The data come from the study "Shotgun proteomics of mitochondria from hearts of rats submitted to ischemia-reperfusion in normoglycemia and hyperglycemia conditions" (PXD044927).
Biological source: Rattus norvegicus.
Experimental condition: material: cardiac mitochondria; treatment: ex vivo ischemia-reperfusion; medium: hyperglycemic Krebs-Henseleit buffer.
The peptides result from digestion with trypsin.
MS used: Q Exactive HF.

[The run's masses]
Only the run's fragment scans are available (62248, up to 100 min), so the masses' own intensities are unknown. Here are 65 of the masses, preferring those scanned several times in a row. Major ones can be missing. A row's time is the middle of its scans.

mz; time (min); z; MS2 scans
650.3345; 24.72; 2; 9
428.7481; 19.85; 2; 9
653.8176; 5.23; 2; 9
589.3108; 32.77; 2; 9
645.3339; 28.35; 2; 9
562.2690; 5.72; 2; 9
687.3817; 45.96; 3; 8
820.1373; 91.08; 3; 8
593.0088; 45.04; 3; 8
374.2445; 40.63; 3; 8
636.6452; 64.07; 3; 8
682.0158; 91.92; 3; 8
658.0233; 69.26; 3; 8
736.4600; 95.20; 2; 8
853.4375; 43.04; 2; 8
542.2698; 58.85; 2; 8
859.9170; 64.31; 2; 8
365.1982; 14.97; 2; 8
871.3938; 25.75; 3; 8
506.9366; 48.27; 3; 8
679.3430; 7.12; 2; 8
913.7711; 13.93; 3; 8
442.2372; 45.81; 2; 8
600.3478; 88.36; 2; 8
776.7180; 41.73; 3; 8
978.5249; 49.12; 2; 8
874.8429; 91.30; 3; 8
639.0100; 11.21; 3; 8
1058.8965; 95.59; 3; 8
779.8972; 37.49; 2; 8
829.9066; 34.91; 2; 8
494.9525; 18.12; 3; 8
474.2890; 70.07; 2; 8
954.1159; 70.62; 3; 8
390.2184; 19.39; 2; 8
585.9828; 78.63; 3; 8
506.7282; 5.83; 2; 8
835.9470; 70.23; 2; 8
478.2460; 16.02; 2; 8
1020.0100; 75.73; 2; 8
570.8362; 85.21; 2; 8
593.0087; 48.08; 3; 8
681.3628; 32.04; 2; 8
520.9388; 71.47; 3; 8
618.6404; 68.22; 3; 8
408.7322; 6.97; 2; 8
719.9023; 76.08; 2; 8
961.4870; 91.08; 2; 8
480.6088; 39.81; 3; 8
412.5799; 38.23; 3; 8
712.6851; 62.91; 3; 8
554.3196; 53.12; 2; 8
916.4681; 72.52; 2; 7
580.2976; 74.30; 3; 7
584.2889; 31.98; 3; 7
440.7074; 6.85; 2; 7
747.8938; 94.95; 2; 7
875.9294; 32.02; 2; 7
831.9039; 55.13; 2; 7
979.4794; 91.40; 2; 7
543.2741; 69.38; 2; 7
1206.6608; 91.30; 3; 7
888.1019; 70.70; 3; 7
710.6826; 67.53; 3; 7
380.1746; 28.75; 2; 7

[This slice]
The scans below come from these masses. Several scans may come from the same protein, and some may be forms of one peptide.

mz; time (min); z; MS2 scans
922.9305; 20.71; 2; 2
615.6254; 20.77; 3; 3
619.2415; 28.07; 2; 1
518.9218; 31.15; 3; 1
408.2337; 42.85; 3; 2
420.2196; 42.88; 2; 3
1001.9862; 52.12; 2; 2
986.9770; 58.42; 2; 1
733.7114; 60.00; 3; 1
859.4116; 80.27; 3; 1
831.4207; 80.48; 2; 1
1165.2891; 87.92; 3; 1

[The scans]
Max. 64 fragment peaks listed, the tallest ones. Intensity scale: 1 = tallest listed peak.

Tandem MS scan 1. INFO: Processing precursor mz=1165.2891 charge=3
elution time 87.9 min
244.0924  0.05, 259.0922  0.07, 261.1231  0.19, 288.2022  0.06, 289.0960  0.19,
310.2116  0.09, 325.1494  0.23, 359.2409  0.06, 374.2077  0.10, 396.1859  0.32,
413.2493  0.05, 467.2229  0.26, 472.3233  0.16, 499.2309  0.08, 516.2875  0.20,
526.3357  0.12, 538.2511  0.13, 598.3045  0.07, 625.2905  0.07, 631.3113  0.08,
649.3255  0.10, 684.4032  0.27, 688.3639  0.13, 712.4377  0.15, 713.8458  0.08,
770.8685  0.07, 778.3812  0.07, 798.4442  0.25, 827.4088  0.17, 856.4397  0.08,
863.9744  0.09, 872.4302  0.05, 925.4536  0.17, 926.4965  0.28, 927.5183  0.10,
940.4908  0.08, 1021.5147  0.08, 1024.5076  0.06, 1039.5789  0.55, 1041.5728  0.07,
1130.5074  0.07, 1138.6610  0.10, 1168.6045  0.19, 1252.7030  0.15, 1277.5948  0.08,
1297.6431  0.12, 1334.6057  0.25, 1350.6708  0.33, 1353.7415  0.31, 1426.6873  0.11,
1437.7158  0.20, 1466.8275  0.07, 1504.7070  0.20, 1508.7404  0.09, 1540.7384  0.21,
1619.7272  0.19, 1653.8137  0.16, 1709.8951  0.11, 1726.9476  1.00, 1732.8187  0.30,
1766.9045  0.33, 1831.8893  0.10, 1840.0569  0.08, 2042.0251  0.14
ID: KGQVLSVC[Nethylmaleimide]VEEENIIPYITNVLQNPDLALR selected as M+1 (0.99)
Source protein: Clathrin heavy chain 1 (Cltc, P11442)
Peak annotations:
  288.2022 y2
  359.2409 y3
  472.3233 y4
  684.4032 y6
  798.4442 y7
  926.4965 y8
  1138.6610 y10
  1252.7030 y11
  1353.7415 y12
  1466.8275 y13
  1726.9476 y15
  863.9744 y15(2+)
  1840.0569 y16
  413.2493 b4
  526.3357 b5
  712.4377 b7
  940.4908 b8
  1168.6045 b10
  1297.6431 b11
  649.3255 b11(2+)
  1426.6873 b12
  713.8458 b12(2+)
  1540.7384 b13
  770.8685 b13(2+)
  1653.8137 b14
  827.4088 b14(2+)
  1766.9045 b15
  1709.8951 y15-NH3
  244.0924 int(EN)
  259.0922 int(EE)
  261.1231 int(PY)
  374.2077 int(IPY)
  688.3639 int(PYITNV)

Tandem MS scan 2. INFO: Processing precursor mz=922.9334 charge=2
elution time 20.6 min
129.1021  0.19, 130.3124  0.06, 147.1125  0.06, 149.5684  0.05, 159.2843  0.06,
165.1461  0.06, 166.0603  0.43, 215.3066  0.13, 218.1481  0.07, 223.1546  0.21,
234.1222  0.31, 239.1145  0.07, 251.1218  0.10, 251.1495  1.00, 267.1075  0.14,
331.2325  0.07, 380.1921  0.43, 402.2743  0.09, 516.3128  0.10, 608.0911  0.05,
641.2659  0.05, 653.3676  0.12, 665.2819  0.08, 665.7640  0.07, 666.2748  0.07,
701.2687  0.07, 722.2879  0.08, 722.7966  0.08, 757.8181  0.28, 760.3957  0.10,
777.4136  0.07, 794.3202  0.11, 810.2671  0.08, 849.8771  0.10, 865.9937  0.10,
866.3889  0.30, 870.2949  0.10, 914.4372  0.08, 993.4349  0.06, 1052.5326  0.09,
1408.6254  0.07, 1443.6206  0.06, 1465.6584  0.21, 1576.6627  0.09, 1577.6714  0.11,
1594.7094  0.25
ID: IHEGC[Nethylmaleimide]EEPATHNALAK (0.99)
Source protein: Clathrin heavy chain 1 (Cltc, P11442)
Peak annotations:
  147.1125 y1
  218.1481 y2
  331.2325 y3
  402.2743 y4
  516.3128 y5
  653.3676 y6
  1408.6254 y12
  1465.6584 y13
  1594.7094 y14
  866.3889 y15(2+)
  251.1495 b2
  380.1921 b3
  665.2819 b5
  794.3202 b6
  1443.6206 b12
  722.2879 b12(2+)
  757.8181 b13(2+)
  849.8771 b15(2+)
  129.1021 y1-H2O
  1577.6714 y14-NH3
  223.1546 a2
  914.4372 parent-NH3(2+)
  239.1145 int(TH)
  267.1075 int(HE)

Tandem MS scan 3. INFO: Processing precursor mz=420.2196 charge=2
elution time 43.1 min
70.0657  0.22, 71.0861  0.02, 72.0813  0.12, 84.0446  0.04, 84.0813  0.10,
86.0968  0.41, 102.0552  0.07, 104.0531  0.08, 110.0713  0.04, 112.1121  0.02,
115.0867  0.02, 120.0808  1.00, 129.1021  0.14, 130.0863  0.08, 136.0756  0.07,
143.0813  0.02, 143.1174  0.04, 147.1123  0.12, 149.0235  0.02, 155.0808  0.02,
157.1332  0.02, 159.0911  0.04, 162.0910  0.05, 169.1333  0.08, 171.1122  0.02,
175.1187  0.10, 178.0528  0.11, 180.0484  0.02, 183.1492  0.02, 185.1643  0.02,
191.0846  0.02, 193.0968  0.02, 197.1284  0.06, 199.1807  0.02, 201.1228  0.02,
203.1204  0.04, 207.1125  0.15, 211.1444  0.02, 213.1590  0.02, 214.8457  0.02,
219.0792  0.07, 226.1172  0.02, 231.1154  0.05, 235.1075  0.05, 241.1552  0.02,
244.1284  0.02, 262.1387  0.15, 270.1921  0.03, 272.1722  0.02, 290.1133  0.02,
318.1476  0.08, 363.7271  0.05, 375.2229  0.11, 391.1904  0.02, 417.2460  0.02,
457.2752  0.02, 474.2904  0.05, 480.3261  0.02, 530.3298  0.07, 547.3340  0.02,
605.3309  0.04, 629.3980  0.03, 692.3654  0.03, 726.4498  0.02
ID: FSMVIDK (0.99)
Source protein: Peroxiredoxin-5, mitochondrial (Prdx5, Q9R063)
Peak annotations:
  147.1123 y1
  262.1387 y2
  375.2229 y3
  474.2904 y4
  605.3309 y5
  692.3654 y6
  235.1075 b2
  129.1021 y1-H2O
  130.0863 y1-NH3
  244.1284 y2-H2O
  207.1125 a2
  185.1643 int(VI-CO)
  191.0846 int(SM-CO)
  203.1204 int(MV-CO)
  213.1590 int(VI)
  219.0792 int(SM)
  231.1154 int(MV)
  318.1476 int(SMV)
  72.0813 imm V
  84.0813 imm K-NH3
  86.0968 imm L/I
  104.0531 imm M
  120.0808 imm F

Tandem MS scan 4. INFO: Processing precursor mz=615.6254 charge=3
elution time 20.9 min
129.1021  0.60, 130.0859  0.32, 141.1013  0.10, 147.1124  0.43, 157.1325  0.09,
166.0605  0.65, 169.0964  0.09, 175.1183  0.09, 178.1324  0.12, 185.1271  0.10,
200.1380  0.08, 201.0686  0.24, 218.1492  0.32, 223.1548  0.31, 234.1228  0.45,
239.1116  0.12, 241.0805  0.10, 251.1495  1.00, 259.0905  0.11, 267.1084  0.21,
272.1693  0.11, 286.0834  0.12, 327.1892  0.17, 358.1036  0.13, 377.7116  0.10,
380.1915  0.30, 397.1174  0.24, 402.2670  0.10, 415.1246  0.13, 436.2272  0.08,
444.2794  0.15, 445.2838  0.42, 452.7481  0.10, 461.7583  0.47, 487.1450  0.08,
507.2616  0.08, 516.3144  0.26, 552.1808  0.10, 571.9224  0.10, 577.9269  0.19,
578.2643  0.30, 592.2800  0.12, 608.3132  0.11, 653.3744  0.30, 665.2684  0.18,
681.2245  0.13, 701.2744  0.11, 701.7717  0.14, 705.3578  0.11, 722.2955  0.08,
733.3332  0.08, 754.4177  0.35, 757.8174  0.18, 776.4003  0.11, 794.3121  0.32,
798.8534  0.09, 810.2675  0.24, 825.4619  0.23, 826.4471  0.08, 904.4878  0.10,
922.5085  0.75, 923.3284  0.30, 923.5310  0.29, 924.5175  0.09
The same neutral mass as scan 2, in a different charge state and at about the same time. Recurring here: that scan's b6, b12(2+), b13(2+), y1, y2, y4, y5 and y6.
ID: IHEGC[Nethylmaleimide]EEPATHNALAK (0.99)
Source protein: Clathrin heavy chain 1 (Cltc, P11442)
Peak annotations:
  147.1124 y1
  218.1492 y2
  402.2670 y4
  516.3144 y5
  653.3744 y6
  327.1892 y6(2+)
  754.4177 y7
  377.7116 y7(2+)
  825.4619 y8
  922.5085 y9
  461.7583 y9(2+)
  733.3332 y13(2+)
  577.9269 y15(3+)
  251.1495 b2
  380.1915 b3
  665.2684 b5
  794.3121 b6
  722.2955 b12(2+)
  757.8174 b13(2+)
  129.1021 y1-H2O
  130.0859 y1-NH3
  200.1380 y2-H2O
  452.7481 y9-H2O(2+)
  223.1548 a2
  141.1013 int(PA-CO)
  157.1325 int(AL-CO)
  169.0964 int(PA)
  185.1271 int(AL)
  239.1116 int(TH)
  241.0805 int(EE-H2O)
  259.0905 int(EE)
  267.1084 int(HE)
  286.0834 int(GC[Nethylmaleimide])
  358.1036 int(C[Nethylmaleimide]E)
  397.1174 int(EGC[Nethylmaleimide]-H2O)
  415.1246 int(EGC[Nethylmaleimide])
  436.2272 int(HNAL)
  487.1450 int(C[Nethylmaleimide]EE)
  592.2800 int(PATHNA)
  578.2643 y15(3+) M+1

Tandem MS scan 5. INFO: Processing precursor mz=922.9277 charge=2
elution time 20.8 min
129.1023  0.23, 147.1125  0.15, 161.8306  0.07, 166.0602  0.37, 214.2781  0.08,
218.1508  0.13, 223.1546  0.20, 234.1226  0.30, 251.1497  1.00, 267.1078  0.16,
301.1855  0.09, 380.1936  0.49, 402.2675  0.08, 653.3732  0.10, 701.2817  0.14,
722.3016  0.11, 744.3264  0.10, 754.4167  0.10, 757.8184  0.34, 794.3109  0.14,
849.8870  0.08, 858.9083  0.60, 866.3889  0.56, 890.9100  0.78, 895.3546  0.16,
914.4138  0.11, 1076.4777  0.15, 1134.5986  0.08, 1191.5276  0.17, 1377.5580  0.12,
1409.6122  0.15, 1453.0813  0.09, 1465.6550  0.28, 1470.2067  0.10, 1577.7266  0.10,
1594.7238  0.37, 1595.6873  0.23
Same precursor as scan 2 and at about the same time. Shared peaks include that scan's b15(2+), y1, y2, y4, y6, y13, y14 and y15(2+).
ID: IHEGC[Nethylmaleimide]EEPATHNALAK (0.90)
Source protein: Clathrin heavy chain 1 (Cltc, P11442)
Peak annotations:
  147.1125 y1
  218.1508 y2
  402.2675 y4
  653.3732 y6
  754.4167 y7
  1465.6550 y13
  1594.7238 y14
  866.3889 y15(2+)
  251.1497 b2
  380.1936 b3
  794.3109 b6
  722.3016 b12(2+)
  757.8184 b13(2+)
  849.8870 b15(2+)
  129.1023 y1-H2O
  223.1546 a2
  914.4138 parent-NH3(2+)
  267.1078 int(HE)

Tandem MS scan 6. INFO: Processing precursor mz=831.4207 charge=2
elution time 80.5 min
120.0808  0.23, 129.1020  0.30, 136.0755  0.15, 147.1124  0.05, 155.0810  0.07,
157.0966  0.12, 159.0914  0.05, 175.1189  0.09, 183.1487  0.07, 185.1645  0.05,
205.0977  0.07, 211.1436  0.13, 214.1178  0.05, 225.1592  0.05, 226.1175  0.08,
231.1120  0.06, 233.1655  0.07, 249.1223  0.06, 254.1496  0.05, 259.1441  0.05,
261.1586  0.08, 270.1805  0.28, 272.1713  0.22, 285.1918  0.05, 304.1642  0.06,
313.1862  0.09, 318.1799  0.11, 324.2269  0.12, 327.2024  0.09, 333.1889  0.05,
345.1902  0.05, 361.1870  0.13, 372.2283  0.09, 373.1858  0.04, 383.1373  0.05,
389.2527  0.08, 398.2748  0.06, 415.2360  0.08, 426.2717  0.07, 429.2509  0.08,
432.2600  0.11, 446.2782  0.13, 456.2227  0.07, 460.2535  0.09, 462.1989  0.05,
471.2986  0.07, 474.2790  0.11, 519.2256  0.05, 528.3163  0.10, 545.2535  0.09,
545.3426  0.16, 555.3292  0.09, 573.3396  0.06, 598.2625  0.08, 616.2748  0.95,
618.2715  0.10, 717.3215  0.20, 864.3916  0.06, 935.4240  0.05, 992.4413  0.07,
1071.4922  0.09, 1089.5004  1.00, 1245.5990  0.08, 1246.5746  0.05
ID: GVLFGVPGAFTPGC[Nethylmaleimide]SK (0.99)
Source protein: Peroxiredoxin-5, mitochondrial (Prdx5, Q9R063)
Peak annotations:
  147.1124 y1
  462.1989 y3
  519.2256 y4
  616.2748 y5
  717.3215 y6
  864.3916 y7
  935.4240 y8
  992.4413 y9
  1089.5004 y10
  545.2535 y10(2+)
  1245.5990 y12
  157.0966 b2
  270.1805 b3
  573.3396 b6
  598.2625 y5-H2O
  1071.4922 y10-H2O
  555.3292 b6-H2O
  129.1020 a2
  545.3426 a6
  155.0810 int(PG)
  205.0977 int(FG)
  226.1175 int(PGA)
  231.1120 int(FT-H2O)
  233.1655 int(LF-CO)
  249.1223 int(FT)
  254.1496 int(GVP)
  261.1586 int(LF)
  304.1642 int(FGV)
  318.1799 int(LFG)
  373.1858 int(PGAF)
  383.1373 int(PGC[Nethylmaleimide])
  120.0808 imm F

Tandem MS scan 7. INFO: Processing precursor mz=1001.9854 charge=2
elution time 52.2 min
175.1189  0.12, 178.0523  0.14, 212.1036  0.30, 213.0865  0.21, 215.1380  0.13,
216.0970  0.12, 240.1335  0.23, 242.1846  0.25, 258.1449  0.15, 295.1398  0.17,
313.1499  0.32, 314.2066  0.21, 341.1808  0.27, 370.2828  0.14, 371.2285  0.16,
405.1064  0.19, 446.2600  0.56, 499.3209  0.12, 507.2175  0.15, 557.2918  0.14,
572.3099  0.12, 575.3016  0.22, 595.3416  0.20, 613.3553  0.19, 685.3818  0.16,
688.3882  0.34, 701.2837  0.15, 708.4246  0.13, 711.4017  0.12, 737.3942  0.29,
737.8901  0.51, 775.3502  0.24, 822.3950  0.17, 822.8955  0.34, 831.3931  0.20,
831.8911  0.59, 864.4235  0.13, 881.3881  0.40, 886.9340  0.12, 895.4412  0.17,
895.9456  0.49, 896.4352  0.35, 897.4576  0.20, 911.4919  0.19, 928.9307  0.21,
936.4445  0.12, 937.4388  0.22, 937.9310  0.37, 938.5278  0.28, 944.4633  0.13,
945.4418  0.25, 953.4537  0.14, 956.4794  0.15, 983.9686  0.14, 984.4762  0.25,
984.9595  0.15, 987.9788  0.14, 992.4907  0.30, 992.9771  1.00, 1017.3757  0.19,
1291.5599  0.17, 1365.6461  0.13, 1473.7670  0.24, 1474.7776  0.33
ID: not identified

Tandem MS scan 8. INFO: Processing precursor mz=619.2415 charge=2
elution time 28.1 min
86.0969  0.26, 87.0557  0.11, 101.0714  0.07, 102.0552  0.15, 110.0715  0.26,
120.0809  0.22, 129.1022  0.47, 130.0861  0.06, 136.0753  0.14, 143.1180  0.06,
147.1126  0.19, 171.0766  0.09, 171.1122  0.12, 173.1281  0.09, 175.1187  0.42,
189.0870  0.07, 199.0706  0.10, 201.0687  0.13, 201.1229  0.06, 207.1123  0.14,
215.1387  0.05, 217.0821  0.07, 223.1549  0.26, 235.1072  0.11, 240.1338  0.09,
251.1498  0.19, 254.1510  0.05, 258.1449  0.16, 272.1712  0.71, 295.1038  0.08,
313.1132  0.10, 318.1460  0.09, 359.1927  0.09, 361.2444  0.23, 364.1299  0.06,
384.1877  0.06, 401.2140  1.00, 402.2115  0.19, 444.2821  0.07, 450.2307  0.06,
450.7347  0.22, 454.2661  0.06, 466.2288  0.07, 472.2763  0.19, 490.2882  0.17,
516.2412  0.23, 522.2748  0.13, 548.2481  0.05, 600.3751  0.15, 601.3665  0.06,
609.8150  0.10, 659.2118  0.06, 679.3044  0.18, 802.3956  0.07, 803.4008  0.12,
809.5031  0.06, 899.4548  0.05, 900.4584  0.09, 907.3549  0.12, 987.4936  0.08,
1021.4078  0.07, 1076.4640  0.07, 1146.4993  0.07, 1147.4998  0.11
ID: ESNC[Nethylmaleimide]YDPER (0.99)
Source protein: Clathrin heavy chain 1 (Cltc, P11442)
Peak annotations:
  175.1187 y1
  401.2140 y3
  516.2412 y4
  679.3044 y5
  907.3549 y6
  1021.4078 y7
  217.0821 b2
  384.1877 y3-NH3
  199.0706 b2-H2O
  313.1132 b3-H2O
  102.0552 a1
  189.0870 a2
  87.0557 imm N
  136.0753 imm Y

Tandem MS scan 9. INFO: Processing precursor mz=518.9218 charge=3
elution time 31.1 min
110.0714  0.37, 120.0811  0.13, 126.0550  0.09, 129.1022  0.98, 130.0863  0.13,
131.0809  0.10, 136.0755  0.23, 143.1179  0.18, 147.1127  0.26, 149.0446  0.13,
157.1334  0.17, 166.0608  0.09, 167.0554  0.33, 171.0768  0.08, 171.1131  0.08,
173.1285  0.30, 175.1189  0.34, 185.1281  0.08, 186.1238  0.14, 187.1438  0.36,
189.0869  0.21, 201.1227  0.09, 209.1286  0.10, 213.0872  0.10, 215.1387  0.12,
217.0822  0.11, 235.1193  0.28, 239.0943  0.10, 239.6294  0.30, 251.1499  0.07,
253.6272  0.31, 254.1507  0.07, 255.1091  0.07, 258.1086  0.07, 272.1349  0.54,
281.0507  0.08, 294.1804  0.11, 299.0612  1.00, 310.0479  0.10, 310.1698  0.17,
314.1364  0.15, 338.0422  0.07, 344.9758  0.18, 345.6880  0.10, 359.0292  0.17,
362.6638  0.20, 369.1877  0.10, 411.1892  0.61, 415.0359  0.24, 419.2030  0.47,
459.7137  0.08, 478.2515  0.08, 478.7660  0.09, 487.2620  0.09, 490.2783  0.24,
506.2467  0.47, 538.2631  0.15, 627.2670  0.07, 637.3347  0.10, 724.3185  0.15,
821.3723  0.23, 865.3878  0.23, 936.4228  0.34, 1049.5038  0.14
ID: RDPHLAC[Nethylmaleimide]VAYER (0.99)
Source protein: Clathrin heavy chain 1 (Cltc, P11442)
Peak annotations:
  175.1189 y1
  538.2631 y4
  637.3347 y5
  865.3878 y6
  936.4228 y7
  1049.5038 y8
  272.1349 b2
  369.1877 b3
  506.2467 b4
  253.6272 b4(2+)
  310.1698 b5(2+)
  345.6880 b6(2+)
  459.7137 b7(2+)
  255.1091 b2-NH3
  478.2515 a4
  110.0714 imm H
  136.0755 imm Y

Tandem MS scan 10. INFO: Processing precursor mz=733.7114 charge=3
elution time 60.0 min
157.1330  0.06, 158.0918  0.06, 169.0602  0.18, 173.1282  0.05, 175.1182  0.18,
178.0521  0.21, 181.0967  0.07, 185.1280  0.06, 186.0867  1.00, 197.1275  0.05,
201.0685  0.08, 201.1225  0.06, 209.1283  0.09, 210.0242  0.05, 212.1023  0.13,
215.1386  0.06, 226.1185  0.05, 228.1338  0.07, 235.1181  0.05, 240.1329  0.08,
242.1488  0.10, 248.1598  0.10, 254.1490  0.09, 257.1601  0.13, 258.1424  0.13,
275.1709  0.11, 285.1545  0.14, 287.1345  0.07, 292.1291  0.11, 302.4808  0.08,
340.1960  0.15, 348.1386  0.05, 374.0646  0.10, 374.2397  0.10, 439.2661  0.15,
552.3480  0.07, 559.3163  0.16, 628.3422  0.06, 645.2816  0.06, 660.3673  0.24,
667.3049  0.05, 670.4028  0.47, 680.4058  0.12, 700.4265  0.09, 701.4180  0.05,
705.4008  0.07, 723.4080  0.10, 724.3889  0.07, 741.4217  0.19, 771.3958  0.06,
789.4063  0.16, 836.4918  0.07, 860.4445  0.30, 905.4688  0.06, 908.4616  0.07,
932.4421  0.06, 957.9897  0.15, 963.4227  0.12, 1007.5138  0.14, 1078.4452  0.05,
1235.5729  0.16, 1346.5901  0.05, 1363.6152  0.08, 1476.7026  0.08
ID: ANVPNKVIQC[Nethylmaleimide]FAETGQVQK (0.99)
Source protein: Clathrin heavy chain 1 (Cltc, P11442)
Peak annotations:
  275.1709 y2
  374.2397 y3
  559.3163 y5
  660.3673 y6
  789.4063 y7
  860.4445 y8
  1007.5138 y9
  1235.5729 y10
  1363.6152 y11
  1476.7026 y12
  957.9897 y16(2+)
  186.0867 b2
  285.1545 b3
  723.4080 b7
  836.4918 b8
  258.1424 y2-NH3
  771.3958 y7-H2O
  1346.5901 y11-NH3
  169.0602 b2-NH3
  705.4008 b7-H2O
  158.0918 a2
  257.1601 a3
  197.1275 int(VP)
  212.1023 int(PN)
  228.1338 int(QV)
  242.1488 int(IQ)
  287.1345 int(TGQ)
  340.1960 int(PNK)
  439.2661 int(VPNK)
  552.3480 int(PNKVI)
  680.4058 int(PNKVIQ)

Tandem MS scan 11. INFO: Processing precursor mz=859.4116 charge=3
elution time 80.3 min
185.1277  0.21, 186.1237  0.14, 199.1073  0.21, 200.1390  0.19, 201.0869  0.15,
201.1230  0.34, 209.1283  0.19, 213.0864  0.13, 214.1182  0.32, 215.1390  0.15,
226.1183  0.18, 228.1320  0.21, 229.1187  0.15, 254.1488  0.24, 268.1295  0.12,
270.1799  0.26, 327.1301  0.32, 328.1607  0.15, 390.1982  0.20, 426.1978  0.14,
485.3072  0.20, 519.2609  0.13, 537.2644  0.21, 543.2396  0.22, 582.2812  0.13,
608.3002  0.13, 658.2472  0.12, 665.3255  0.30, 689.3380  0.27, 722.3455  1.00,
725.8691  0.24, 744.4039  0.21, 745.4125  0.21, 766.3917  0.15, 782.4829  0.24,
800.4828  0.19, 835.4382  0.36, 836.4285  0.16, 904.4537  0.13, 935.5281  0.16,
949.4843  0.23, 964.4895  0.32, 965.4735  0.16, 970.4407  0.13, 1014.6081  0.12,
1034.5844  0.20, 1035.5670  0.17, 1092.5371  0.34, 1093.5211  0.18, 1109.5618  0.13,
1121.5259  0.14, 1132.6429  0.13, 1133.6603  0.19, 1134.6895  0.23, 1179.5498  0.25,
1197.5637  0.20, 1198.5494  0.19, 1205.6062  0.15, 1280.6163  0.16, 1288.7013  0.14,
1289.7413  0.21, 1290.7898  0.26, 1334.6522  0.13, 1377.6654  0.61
ID: GSDC[Nethylmaleimide]GIVNVNIPTSGAEIGGAFGGEK selected as M+2 (0.95)
Source protein: Alpha-aminoadipic semialdehyde dehydrogenase (Aldh7a1, Q64057)
Peak annotations:
  390.1982 y4
  537.2644 y5
  608.3002 y6
  665.3255 y7
  722.3455 y8
  835.4382 y9
  964.4895 y10
  1092.5371 y12
  1179.5498 y13
  1280.6163 y14
  1377.6654 y15
  689.3380 y15(2+)
  658.2472 b6
  970.4407 b9
  1197.5637 b11
  519.2609 y5-H2O
  270.1799 int(GIV)
  328.1607 int(NVN)
  543.2396 int(PTSGAE)

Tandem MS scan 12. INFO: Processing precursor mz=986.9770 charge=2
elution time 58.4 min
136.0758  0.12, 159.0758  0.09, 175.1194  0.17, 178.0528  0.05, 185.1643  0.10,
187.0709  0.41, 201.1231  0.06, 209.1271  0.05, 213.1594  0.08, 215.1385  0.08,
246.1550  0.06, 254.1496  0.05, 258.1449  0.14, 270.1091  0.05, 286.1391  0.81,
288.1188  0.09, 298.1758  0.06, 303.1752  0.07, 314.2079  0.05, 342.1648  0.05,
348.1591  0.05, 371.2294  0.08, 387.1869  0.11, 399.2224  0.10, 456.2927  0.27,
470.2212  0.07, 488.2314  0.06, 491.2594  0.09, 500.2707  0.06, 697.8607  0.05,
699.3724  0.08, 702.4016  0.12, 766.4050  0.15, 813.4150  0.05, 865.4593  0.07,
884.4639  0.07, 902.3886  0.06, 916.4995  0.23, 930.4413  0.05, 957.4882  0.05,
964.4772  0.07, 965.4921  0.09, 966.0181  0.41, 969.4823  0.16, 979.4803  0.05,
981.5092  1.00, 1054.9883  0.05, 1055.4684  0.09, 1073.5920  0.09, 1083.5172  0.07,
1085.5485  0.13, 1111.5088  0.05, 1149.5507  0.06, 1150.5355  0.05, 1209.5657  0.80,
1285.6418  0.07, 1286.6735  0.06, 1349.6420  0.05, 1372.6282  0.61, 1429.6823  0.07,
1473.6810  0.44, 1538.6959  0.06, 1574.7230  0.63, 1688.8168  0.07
ID: GEVITTYC[Nethylmaleimide]PANNEPIAR (0.99)
Source protein: Alpha-aminoadipic semialdehyde dehydrogenase (Aldh7a1, Q64057)
Peak annotations:
  175.1194 y1
  246.1550 y2
  456.2927 y4
  699.3724 y6
  813.4150 y7
  884.4639 y8
  981.5092 y9
  491.2594 y9(2+)
  1209.5657 y10
  1372.6282 y11
  1473.6810 y12
  1574.7230 y13
  187.0709 b2
  286.1391 b3
  399.2224 b4
  500.2707 b5
  964.4772 y9-NH3
  159.0758 a2
  258.1449 a3
  371.2294 a4
  185.1643 int(VI-CO)
  213.1594 int(VI)
  215.1385 int(IT)
  314.2079 int(VIT)
  136.0758 imm Y

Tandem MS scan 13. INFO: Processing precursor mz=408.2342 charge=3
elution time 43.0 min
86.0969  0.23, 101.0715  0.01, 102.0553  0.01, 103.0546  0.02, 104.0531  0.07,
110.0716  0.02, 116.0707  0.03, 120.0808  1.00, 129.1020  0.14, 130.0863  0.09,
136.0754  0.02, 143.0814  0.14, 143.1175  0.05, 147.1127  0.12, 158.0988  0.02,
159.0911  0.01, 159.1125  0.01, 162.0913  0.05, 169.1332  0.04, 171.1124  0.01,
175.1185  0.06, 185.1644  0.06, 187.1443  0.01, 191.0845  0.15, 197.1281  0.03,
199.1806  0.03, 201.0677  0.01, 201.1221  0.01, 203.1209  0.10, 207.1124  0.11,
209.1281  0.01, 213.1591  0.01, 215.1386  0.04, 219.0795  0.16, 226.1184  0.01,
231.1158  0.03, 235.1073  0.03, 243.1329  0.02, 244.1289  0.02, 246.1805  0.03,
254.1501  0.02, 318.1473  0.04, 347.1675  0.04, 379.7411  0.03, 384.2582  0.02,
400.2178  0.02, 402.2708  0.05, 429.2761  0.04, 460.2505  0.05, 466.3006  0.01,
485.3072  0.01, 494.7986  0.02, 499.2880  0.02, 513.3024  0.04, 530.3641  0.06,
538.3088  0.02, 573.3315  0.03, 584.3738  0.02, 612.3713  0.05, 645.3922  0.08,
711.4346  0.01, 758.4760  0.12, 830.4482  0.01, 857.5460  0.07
Against scan 3, this peptide measures about 383.26 Da heavier. The peaks in common include that scan's b2 and y1. Shifted by that mass: scan 3's y2 to 645.3922 (y6 here), y3 to 758.4760 (y7 here), y4 to 857.5460 (y8 here).
ID: FSMVIDKGVVK (0.99)
Source protein: Peroxiredoxin-5, mitochondrial (Prdx5, Q9R063)
Peak annotations:
  147.1127 y1
  246.1805 y2
  402.2708 y4
  530.3641 y5
  645.3922 y6
  758.4760 y7
  379.7411 y7(2+)
  857.5460 y8
  429.2761 y8(2+)
  494.7986 y9(2+)
  538.3088 y10(2+)
  235.1073 b2
  129.1020 y1-H2O
  130.0863 y1-NH3
  384.2582 y4-H2O
  207.1124 a2
  185.1644 int(VI-CO)
  191.0845 int(SM-CO)
  201.0677 int(SM-H2O)
  203.1209 int(MV-CO)
  213.1591 int(VI)
  219.0795 int(SM)
  231.1158 int(MV)
  244.1289 int(DK)
  318.1473 int(SMV)
  400.2178 int(DKGV)
  86.0969 imm L/I
  104.0531 imm M
  120.0808 imm F

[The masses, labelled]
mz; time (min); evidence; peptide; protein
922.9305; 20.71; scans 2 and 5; IHEGC[Nethylmaleimide]EEPATHNALAK; Cltc
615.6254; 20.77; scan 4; IHEGC[Nethylmaleimide]EEPATHNALAK; Cltc
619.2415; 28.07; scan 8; ESNC[Nethylmaleimide]YDPER; Cltc
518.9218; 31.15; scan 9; RDPHLAC[Nethylmaleimide]VAYER; Cltc
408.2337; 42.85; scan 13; FSMVIDKGVVK; Prdx5
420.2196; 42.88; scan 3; FSMVIDK; Prdx5
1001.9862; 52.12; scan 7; unlabelled; -
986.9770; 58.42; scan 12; GEVITTYC[Nethylmaleimide]PANNEPIAR; Aldh7a1
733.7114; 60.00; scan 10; ANVPNKVIQC[Nethylmaleimide]FAETGQVQK; Cltc
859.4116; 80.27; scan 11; GSDC[Nethylmaleimide]GIVNVNIPTSGAEIGGAFGGEK selected as M+2; Aldh7a1
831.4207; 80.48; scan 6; GVLFGVPGAFTPGC[Nethylmaleimide]SK; Prdx5
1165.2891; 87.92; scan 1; KGQVLSVC[Nethylmaleimide]VEEENIIPYITNVLQNPDLALR selected as M+1; Cltc

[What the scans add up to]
- Scans 1, 2, 4, 5, 8, 9 and 10: 5 peptides of Clathrin heavy chain 1 (Cltc, P11442). These scans cover residues 321-350, 482-500, 750-758, 866-881 and 912-923 of its 1675 residues.
- Scans 3, 6 and 13: 3 peptides of Peroxiredoxin-5, mitochondrial (Prdx5, Q9R063). These scans cover residues 86-101 and 180-190 of its 213 residues.
- Scans 11 and 12: 2 peptides of Alpha-aminoadipic semialdehyde dehydrogenase (Aldh7a1, Q64057). These scans cover residues 63-79 and 475-500 of its 539 residues.